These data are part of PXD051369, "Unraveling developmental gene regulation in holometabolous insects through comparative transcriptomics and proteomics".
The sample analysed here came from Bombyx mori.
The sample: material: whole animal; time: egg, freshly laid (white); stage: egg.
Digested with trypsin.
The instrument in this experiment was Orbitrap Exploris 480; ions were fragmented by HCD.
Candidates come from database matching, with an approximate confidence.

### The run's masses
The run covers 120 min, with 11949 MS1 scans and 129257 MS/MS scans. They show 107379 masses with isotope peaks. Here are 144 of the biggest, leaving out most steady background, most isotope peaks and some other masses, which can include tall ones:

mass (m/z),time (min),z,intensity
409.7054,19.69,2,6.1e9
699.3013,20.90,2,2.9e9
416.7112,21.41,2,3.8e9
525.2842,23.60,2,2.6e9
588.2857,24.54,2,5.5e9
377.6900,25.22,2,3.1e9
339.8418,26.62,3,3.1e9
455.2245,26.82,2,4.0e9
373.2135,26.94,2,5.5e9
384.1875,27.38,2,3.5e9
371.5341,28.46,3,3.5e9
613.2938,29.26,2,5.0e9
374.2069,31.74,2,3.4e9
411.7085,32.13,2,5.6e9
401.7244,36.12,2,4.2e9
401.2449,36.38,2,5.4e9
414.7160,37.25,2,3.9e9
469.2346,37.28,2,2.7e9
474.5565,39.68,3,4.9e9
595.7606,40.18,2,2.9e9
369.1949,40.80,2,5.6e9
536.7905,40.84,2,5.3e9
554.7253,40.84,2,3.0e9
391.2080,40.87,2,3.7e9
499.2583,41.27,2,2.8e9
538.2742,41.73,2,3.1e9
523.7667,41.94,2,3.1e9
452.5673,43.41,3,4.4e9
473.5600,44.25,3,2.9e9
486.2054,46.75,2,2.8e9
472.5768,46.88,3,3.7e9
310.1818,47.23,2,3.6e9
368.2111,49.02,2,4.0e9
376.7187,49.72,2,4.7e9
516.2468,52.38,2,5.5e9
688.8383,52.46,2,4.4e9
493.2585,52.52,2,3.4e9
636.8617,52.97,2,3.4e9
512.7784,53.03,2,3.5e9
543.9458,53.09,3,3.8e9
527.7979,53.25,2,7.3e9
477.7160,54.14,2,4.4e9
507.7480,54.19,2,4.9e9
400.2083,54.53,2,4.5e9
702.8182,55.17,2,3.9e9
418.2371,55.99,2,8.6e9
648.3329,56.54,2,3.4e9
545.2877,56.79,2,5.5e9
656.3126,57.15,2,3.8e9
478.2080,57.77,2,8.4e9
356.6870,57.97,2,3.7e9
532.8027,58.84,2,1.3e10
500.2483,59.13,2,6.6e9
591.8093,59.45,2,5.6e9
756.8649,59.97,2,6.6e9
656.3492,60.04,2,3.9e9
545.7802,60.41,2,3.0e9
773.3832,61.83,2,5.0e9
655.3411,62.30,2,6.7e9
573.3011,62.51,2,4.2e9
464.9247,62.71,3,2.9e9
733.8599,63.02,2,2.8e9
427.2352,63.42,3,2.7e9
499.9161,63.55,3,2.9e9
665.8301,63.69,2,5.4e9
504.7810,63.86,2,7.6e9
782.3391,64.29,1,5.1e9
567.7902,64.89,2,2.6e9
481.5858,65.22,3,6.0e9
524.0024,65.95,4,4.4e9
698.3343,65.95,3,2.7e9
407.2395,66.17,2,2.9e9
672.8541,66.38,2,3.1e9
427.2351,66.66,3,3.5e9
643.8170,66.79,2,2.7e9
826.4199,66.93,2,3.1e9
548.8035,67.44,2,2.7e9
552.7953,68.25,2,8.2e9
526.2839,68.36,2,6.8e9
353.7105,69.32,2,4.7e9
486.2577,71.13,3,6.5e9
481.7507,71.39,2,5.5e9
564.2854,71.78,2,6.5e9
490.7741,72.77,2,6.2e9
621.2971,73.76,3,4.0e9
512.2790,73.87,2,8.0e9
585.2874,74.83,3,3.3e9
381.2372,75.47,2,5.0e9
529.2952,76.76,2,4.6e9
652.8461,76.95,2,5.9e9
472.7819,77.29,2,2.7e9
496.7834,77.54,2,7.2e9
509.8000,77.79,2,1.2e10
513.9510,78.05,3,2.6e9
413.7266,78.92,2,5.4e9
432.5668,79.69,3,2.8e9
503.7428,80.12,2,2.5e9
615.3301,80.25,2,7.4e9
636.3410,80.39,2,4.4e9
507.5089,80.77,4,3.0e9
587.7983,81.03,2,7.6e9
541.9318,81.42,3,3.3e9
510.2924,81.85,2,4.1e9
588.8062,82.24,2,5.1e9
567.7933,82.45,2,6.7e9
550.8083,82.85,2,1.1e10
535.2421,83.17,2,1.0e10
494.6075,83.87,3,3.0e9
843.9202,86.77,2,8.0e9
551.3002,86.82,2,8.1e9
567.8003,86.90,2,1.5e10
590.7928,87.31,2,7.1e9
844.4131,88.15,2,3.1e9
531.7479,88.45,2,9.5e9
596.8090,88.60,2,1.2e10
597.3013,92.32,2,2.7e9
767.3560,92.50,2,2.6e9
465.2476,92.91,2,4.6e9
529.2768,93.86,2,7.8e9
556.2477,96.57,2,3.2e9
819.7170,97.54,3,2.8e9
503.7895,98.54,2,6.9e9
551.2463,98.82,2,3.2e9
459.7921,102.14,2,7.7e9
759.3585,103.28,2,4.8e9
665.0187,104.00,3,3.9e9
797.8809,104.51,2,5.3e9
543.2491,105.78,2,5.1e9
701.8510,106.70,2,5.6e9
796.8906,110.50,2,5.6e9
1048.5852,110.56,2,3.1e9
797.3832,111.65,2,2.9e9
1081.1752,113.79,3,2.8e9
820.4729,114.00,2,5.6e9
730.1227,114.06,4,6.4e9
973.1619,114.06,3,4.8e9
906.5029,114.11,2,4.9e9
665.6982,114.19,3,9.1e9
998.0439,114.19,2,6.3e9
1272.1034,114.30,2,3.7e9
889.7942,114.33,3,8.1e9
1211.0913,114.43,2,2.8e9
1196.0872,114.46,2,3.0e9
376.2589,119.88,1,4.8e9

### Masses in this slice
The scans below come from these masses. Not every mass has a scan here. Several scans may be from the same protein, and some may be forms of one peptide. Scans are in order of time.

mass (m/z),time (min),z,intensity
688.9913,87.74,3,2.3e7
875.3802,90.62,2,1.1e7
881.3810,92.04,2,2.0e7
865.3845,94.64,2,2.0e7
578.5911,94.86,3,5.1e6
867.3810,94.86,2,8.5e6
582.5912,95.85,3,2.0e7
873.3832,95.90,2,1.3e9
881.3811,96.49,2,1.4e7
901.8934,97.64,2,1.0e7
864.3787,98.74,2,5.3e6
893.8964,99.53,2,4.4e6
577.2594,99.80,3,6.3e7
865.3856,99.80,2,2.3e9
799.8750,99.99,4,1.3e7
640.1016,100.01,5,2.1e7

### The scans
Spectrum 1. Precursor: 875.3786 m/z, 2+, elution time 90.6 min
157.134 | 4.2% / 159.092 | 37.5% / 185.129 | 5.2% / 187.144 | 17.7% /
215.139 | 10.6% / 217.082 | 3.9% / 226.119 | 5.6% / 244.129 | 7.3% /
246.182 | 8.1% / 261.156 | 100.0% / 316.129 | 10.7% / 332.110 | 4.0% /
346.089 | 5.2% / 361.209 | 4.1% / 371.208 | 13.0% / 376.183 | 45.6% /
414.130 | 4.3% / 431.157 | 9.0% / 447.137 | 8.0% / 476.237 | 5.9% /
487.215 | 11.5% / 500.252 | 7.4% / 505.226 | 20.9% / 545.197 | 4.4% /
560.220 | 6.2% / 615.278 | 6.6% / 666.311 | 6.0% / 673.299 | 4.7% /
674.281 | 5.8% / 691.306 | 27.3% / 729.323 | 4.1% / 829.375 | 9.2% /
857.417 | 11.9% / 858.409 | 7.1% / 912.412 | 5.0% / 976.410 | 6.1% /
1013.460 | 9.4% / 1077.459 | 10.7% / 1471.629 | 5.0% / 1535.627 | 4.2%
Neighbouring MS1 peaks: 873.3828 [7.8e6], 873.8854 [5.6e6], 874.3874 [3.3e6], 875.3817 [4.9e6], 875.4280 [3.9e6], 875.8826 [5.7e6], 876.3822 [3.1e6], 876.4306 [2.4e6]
Possible sequences:
1. ITDDDLTM(+15.99)YW(+3.99)DDVK 90%
Protein: Vitellogenin (VG, Q27309)
Peak annotations:
Imm-W: 159.092
a2: 187.144
b2: 215.139
y2: 246.182
internal-TDD: 332.110
internal-DDD: 346.089
y3: 361.209
internal-TDDD: 447.137
y4: 476.237
b5: 560.220
y5: 666.311
y6: 829.375
y7-CH4SO: 912.412
y7: 976.410
y8-CH4SO: 1013.460
y8: 1077.459
y12-CH4SO: 1471.629
y12: 1535.627

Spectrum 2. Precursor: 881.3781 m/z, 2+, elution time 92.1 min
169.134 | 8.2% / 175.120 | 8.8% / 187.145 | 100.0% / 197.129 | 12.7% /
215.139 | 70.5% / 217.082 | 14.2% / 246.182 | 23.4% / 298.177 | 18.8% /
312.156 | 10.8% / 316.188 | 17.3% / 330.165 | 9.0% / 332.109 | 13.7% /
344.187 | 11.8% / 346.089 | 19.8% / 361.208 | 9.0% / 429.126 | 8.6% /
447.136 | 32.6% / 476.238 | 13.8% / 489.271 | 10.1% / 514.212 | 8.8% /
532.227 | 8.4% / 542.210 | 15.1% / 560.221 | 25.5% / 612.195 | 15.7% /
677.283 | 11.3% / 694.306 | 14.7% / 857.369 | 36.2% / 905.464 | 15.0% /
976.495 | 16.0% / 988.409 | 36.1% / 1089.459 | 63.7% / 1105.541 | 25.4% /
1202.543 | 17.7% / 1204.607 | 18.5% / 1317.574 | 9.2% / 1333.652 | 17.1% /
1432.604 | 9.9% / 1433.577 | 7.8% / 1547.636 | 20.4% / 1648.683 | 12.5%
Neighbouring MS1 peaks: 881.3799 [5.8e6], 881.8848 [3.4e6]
Relative to scan 1, this peptide measures about 12.00 Da heavier. Recurring here: that scan's b2, b5, y2, y3 and y4. Shifted by that mass: that scan's y7 to 988.409, y8 to 1089.459, y12 to 1547.636.
Possible sequences:
1. ITDDDLTMYW(+31.99)DDVK 90%
Protein: Vitellogenin (VG, Q27309)
Peak annotations:
a2: 187.145
b2-H2O: 197.129
b2: 215.139
internal-TD: 217.082
y2: 246.182
b3-H2O: 312.156
b3: 330.165
internal-TDD: 332.109
y3-NH3: 344.187
internal-DDD: 346.089
y3: 361.208
internal-TDDD: 447.136
y4: 476.238
a5: 532.227
b5-H2O: 542.210
b5: 560.221
internal-YW(+31.99)DD: 612.195
y5-NH3: 677.283
y5: 694.306
y6: 857.369
y7: 988.409
y8: 1089.459
y9: 1202.543
y10: 1317.574
y11: 1432.604
y12: 1547.636
y13: 1648.683

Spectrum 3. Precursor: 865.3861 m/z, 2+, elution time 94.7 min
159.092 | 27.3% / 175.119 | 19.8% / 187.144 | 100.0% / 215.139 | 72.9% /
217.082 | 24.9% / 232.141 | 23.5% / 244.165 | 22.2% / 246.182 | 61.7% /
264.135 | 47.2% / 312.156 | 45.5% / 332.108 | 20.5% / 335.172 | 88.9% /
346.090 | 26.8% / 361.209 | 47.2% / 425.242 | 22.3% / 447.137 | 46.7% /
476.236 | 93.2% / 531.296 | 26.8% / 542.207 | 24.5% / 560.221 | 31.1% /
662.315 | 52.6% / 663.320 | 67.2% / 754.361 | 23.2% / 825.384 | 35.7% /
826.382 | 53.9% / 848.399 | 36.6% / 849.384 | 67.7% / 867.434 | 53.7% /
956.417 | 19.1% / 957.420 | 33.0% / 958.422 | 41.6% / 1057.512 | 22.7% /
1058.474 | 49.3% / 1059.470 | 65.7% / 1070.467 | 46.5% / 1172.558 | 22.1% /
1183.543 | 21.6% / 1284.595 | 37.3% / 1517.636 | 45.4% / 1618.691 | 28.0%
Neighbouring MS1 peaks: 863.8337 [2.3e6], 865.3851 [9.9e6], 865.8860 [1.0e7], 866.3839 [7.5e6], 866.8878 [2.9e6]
Relative to scan 2, this peptide measures about 31.98 Da lighter. Recurring here: that scan's b2, b5, y2, y3 and y4. Moved by the same mass: that scan's y5 to 662.315, y6 to 825.384, y7 to 956.417.
Possible sequences:
1. ITDDDLTMYWDDVK 99%
Protein: Vitellogenin (VG, Q27309)
Peak annotations:
Imm-W: 159.092
a2: 187.144
b2: 215.139
y2: 246.182
b3-H2O: 312.156
internal-TDD: 332.108
internal-DDD: 346.090
y3: 361.209
internal-TDDD: 447.137
y4: 476.236
b5-H2O: 542.207
b5: 560.221
y5: 662.315
y6: 825.384
y7: 956.417

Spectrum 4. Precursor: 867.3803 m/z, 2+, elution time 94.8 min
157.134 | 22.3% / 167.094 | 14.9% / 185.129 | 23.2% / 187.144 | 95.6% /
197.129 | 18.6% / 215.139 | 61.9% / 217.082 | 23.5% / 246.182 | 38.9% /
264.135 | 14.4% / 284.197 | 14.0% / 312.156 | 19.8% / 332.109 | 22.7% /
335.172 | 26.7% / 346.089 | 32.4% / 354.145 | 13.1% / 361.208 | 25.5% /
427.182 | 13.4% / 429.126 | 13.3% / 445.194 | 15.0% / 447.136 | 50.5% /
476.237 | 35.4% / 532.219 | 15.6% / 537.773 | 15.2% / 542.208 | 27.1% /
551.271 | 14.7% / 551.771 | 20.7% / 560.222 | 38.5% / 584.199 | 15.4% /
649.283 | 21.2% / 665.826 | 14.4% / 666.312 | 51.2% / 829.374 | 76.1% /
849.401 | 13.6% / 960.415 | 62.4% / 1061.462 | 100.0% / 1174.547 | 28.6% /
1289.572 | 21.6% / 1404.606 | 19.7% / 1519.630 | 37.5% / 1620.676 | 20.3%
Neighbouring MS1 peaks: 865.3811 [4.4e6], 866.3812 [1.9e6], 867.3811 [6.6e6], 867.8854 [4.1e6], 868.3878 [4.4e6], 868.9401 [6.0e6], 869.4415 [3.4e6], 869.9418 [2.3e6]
Relative to scan 3, this peptide measures about 3.99 Da heavier. Recurring here: that scan's b2, b5, y2, y3 and y4. Moved by the same mass: that scan's y5 to 666.312, y6 to 829.374, y7 to 960.415.
Possible sequences:
1. ITDDDLTMYW(+3.99)DDVK 90%
Protein: Vitellogenin (VG, Q27309)
Peak annotations:
a2: 187.144
b2-H2O: 197.129
b2: 215.139
internal-TD: 217.082
y2: 246.182
b3-H2O: 312.156
internal-TDD: 332.109
internal-DDD: 346.089
internal-YW(+3.99): 354.145
y3: 361.208
b4-H2O: 427.182
b4: 445.194
internal-TDDD: 447.136
y4: 476.237
b5-H2O: 542.208
b5: 560.222
internal-YW(+3.99)DD: 584.199
y5-NH3: 649.283
y5: 666.312
y6: 829.374
y7: 960.415
y8: 1061.462
y9: 1174.547
y10: 1289.572
y11: 1404.606
y12: 1519.630
y13: 1620.676

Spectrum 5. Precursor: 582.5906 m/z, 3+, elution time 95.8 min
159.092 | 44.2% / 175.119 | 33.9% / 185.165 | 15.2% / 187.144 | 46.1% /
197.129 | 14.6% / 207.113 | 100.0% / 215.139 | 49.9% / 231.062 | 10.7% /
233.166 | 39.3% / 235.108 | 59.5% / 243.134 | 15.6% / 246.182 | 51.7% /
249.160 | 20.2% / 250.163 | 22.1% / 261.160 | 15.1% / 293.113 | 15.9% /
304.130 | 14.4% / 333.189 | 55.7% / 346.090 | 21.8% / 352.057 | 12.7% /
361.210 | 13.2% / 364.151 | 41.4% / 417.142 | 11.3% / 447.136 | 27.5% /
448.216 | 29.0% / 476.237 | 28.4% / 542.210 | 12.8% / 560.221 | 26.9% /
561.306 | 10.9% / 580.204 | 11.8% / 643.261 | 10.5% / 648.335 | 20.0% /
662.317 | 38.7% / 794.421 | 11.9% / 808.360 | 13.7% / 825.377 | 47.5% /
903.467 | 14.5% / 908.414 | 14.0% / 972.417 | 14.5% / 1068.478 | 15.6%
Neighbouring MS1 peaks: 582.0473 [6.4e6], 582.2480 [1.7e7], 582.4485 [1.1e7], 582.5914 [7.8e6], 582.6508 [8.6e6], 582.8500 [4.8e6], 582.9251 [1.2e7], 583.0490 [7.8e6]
Compared with scan 1, this peptide measures about 3.99 Da lighter. Recurring here: scan 1's b2, b5, y2, y3 and y4. Moved by the same mass: scan 1's y5 to 662.317, y6 to 825.377, y7 to 972.417.
Possible sequences:
1. ITDDDLTM(+15.99)YWDDVK 99%
Protein: Vitellogenin (VG, Q27309)
Peak annotations:
Imm-W: 159.092
a2: 187.144
b2-H2O: 197.129
b2: 215.139
y2: 246.182
internal-DDD: 346.090
y3: 361.210
internal-WDD: 417.142
internal-TDDD: 447.136
y4: 476.237
b5-H2O: 542.210
b5: 560.221
internal-YWDD: 580.204
y5: 662.317
y6-NH3: 808.360
y6: 825.377
y7-CH4SO: 908.414
y7: 972.417

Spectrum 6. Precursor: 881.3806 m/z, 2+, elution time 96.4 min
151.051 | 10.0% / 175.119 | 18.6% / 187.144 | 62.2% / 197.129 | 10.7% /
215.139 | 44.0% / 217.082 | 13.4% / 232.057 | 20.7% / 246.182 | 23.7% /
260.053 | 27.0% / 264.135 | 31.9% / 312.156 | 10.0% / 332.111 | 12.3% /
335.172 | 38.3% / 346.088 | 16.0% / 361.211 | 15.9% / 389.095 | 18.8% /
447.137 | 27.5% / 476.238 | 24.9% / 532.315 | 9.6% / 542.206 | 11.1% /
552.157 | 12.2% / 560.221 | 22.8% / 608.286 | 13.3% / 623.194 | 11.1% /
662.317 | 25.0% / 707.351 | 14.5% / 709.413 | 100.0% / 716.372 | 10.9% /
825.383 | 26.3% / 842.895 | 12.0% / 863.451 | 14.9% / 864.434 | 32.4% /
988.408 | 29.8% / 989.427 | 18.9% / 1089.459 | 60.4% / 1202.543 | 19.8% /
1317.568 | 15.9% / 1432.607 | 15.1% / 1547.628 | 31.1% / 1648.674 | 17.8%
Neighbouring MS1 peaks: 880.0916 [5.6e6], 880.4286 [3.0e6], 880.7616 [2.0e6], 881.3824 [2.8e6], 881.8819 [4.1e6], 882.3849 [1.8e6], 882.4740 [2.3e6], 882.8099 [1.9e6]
The same precursor as scan 2, but 4 min later. A modification may sit on another residue here, which would move the fragments between the two sites. Shared peaks include that scan's y4, y7, y8, y9, y10, y11, y12 and y13.
Possible sequences:
1. ITDDDLTM(+31.99)YWDDVK 90%
Protein: Vitellogenin (VG, Q27309)
Peak annotations:
a2: 187.144
b2-H2O: 197.129
b2: 215.139
internal-TD: 217.082
y2: 246.182
b3-H2O: 312.156
internal-TDD: 332.111
internal-DDD: 346.088
y3: 361.211
internal-TDDD: 447.137
y4: 476.238
b5-H2O: 542.206
b5: 560.221
y5: 662.317
y6: 825.383
y7: 988.408
y8: 1089.459
y9: 1202.543
y10: 1317.568
y11: 1432.607
y12: 1547.628
y13: 1648.674

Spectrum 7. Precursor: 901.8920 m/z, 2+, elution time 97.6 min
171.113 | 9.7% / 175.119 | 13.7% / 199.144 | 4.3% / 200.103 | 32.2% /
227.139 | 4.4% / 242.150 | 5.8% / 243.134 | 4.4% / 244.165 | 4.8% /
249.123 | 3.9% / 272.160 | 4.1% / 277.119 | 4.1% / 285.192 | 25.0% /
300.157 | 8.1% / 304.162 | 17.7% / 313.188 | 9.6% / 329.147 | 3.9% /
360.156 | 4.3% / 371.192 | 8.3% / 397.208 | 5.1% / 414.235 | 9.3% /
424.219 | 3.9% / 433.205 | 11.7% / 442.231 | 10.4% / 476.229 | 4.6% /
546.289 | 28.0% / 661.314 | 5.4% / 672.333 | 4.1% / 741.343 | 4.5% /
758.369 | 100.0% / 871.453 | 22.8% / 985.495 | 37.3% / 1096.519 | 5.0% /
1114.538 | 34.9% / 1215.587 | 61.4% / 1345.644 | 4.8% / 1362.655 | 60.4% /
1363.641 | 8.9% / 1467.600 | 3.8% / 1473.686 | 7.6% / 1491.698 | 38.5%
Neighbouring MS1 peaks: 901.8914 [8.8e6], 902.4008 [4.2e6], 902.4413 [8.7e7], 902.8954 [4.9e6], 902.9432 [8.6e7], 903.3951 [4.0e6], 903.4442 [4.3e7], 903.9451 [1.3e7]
Possible sequences:
1. (+57.02)-ITDDDLTM(+15.99)YWDDVK 30%
2. something else 70%
Protein: Vitellogenin (VG, Q27309), if the peptide is right
Peak annotations:
b1: 171.113
a2: 244.165
b2: 272.160
y4: 476.229

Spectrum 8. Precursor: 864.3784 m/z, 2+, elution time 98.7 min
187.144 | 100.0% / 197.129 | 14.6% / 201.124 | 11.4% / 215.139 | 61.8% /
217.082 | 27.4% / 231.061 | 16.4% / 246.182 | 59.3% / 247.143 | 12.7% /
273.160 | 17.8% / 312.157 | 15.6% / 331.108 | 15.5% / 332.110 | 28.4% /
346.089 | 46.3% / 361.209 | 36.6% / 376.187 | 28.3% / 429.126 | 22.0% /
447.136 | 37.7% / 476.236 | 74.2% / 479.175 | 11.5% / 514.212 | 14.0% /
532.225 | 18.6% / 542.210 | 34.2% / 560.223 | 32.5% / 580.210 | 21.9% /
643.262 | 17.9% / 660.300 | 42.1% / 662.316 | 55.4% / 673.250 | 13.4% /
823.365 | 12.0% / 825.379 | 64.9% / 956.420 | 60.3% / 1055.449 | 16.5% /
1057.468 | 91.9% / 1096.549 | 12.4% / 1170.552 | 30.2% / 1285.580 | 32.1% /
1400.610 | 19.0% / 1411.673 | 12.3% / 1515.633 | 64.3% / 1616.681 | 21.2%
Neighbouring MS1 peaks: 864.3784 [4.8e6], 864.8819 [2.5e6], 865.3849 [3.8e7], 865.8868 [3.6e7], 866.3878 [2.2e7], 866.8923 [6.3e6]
Relative to scan 5, this peptide measures about 18.01 Da lighter. The peaks in common include that scan's b2, b5, y2, y3, y4, y5 and y6.
Possible sequences:
1. ITDDDLT(-18.01)M(+15.99)YWDDVK 85%
2. something else 15%
Protein: Vitellogenin (VG, Q27309)
Peak annotations:
a2: 187.144
b2-H2O: 197.129
b2: 215.139
internal-TD: 217.082
internal-DD: 231.061
y2: 246.182
b3-H2O: 312.157
internal-TDD: 332.110
internal-DDD: 346.089
y3: 361.209
internal-TDDD: 447.136
y4: 476.236
a5: 532.225
b5-H2O: 542.210
b5: 560.223
y5: 662.316
y6: 825.379
y8: 1055.449

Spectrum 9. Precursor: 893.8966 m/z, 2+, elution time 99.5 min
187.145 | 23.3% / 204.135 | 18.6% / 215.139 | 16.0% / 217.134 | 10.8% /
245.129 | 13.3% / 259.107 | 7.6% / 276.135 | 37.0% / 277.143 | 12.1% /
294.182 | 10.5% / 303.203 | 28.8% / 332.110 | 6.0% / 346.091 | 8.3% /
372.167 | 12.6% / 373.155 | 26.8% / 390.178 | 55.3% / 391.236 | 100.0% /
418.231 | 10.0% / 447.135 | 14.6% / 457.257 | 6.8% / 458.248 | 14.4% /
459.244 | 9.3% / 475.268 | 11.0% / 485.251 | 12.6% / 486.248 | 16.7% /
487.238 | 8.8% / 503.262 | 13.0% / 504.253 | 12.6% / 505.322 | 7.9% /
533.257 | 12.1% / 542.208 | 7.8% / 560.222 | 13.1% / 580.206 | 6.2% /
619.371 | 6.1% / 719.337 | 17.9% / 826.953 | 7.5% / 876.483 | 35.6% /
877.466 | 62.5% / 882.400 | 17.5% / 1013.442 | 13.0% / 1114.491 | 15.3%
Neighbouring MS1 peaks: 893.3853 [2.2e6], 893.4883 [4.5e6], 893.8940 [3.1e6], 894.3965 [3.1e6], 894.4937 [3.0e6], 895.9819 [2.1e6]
Possible sequences: no peptide assigned

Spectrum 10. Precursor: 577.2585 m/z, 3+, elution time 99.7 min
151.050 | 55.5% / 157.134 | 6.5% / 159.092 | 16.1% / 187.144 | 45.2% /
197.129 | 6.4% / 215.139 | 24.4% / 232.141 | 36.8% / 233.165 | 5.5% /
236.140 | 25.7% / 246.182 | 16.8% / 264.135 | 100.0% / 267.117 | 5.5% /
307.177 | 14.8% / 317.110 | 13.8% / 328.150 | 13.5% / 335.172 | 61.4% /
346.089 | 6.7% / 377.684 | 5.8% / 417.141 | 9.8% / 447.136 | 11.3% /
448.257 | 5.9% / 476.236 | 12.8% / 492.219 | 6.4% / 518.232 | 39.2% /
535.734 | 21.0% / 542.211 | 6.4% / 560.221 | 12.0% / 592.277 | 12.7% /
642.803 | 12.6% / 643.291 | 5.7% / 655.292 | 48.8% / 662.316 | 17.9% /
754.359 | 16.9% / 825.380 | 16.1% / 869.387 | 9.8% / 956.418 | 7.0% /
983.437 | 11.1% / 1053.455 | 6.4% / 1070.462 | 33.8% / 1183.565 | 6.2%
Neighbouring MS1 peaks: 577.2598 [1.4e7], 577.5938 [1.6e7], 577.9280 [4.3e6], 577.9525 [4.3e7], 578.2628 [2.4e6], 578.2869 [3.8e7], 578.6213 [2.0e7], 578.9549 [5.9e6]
Same neutral mass as scan 3, in a different charge state, but 5 min later. The peaks in common include scan 3's b2, b5, y2, y4, y5, y6 and y7.
Possible sequences:
1. ITDDDLTMYWDDVK 99%
Protein: Vitellogenin (VG, Q27309)
Peak annotations:
Imm-W: 159.092
a2: 187.144
b2-H2O: 197.129
b2: 215.139
y2: 246.182
internal-DDD: 346.089
internal-WDD: 417.141
internal-TDDD: 447.136
y4: 476.236
b5-H2O: 542.211
b5: 560.221
y10 2+: 643.291
b6-H2O: 655.292
y5: 662.316
y6: 825.380
y7: 956.418

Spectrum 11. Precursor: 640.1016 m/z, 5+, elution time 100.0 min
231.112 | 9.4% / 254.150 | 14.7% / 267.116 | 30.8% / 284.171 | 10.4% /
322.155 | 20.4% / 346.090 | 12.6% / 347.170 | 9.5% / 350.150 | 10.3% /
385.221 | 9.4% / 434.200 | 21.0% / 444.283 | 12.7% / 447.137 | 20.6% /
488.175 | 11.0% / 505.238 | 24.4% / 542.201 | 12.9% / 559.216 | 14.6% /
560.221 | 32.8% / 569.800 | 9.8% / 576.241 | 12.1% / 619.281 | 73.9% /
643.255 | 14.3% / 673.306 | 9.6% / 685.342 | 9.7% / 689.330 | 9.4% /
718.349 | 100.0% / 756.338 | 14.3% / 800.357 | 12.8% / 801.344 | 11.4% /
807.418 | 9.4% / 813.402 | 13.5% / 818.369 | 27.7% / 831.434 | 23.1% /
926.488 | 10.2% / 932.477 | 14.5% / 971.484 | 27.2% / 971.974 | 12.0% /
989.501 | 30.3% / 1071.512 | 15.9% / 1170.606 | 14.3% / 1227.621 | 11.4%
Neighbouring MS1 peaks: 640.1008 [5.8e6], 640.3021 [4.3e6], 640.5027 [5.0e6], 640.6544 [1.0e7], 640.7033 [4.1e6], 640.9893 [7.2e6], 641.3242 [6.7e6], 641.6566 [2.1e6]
Possible sequences:
1. ITDDDLTMYWDDVK(+58.01)EQPFLQYHTHK 35%
2. something else 65%
Protein: Vitellogenin (VG, Q27309), if the peptide is right
Peak annotations:
y2: 284.171
internal-DDD: 346.090
y3: 385.221
internal-TDDD: 447.137
b5: 560.221
b6: 673.306
y5: 685.342
b7-H2O: 756.338
y12 2+: 807.418
y6: 813.402
y7: 926.488
y15 2+: 971.974
y9: 1170.606

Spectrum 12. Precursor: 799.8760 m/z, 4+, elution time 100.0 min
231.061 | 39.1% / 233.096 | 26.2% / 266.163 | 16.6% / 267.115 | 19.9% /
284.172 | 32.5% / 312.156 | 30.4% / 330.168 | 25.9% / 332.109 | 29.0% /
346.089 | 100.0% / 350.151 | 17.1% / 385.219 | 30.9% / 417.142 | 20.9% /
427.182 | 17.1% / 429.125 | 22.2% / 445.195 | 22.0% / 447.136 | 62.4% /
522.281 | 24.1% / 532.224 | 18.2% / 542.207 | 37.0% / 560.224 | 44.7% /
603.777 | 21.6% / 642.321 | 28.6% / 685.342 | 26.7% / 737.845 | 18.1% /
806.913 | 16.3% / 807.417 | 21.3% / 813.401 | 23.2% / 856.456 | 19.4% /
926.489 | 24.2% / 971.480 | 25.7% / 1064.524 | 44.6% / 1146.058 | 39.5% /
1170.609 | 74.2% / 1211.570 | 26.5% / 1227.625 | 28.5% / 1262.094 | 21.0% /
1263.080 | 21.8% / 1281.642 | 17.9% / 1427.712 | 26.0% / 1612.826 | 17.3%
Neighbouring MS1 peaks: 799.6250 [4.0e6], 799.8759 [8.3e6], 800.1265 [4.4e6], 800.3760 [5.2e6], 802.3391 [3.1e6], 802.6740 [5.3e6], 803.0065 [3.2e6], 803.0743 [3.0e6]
Possible sequences:
1. ITDDDLTMYWDDVK(+58.01)EQPFLQYHTHK 70%
2. something else 30%
Protein: Vitellogenin (VG, Q27309), if the peptide is right
Peak annotations:
internal-DD: 231.061
internal-TM: 233.096
y2-H2O: 266.163
y2: 284.172
b3-H2O: 312.156
b3: 330.168
internal-TDD: 332.109
internal-DDD: 346.089
internal-YW: 350.151
y3: 385.219
internal-WDD: 417.142
b4-H2O: 427.182
b4: 445.195
internal-TDDD: 447.136
y4: 522.281
a5: 532.224
b5-H2O: 542.207
b5: 560.224
y5: 685.342
y12 2+: 807.417
y6: 813.401
y7: 926.489
y9: 1170.609
y10-NH3: 1281.642
y11: 1427.712

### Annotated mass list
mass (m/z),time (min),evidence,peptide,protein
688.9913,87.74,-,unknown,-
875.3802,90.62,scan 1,ITDDDLTM(+15.99)YW(+3.99)DDVK,VG
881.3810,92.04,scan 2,ITDDDLTMYW(+31.99)DDVK,VG
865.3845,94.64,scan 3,ITDDDLTMYWDDVK,VG
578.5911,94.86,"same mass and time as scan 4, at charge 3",ITDDDLTMYW(+3.99)DDVK,VG
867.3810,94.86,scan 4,ITDDDLTMYW(+3.99)DDVK,VG
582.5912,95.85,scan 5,ITDDDLTM(+15.99)YWDDVK,VG
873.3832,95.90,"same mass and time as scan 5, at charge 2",ITDDDLTM(+15.99)YWDDVK,VG
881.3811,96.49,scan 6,ITDDDLTM(+31.99)YWDDVK,VG
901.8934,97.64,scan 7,(+57.02)-ITDDDLTM(+15.99)YWDDVK (only a guess),"VG, if the peptide is right"
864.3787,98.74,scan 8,ITDDDLT(-18.01)M(+15.99)YWDDVK,VG
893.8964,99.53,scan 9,unknown,-
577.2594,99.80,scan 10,ITDDDLTMYWDDVK,VG
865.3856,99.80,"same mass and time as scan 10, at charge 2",ITDDDLTMYWDDVK,VG
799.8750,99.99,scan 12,ITDDDLTMYWDDVK(+58.01)EQPFLQYHTHK (uncertain),"VG, if the peptide is right"
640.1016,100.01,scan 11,ITDDDLTMYWDDVK(+58.01)EQPFLQYHTHK (only a guess),"VG, if the peptide is right"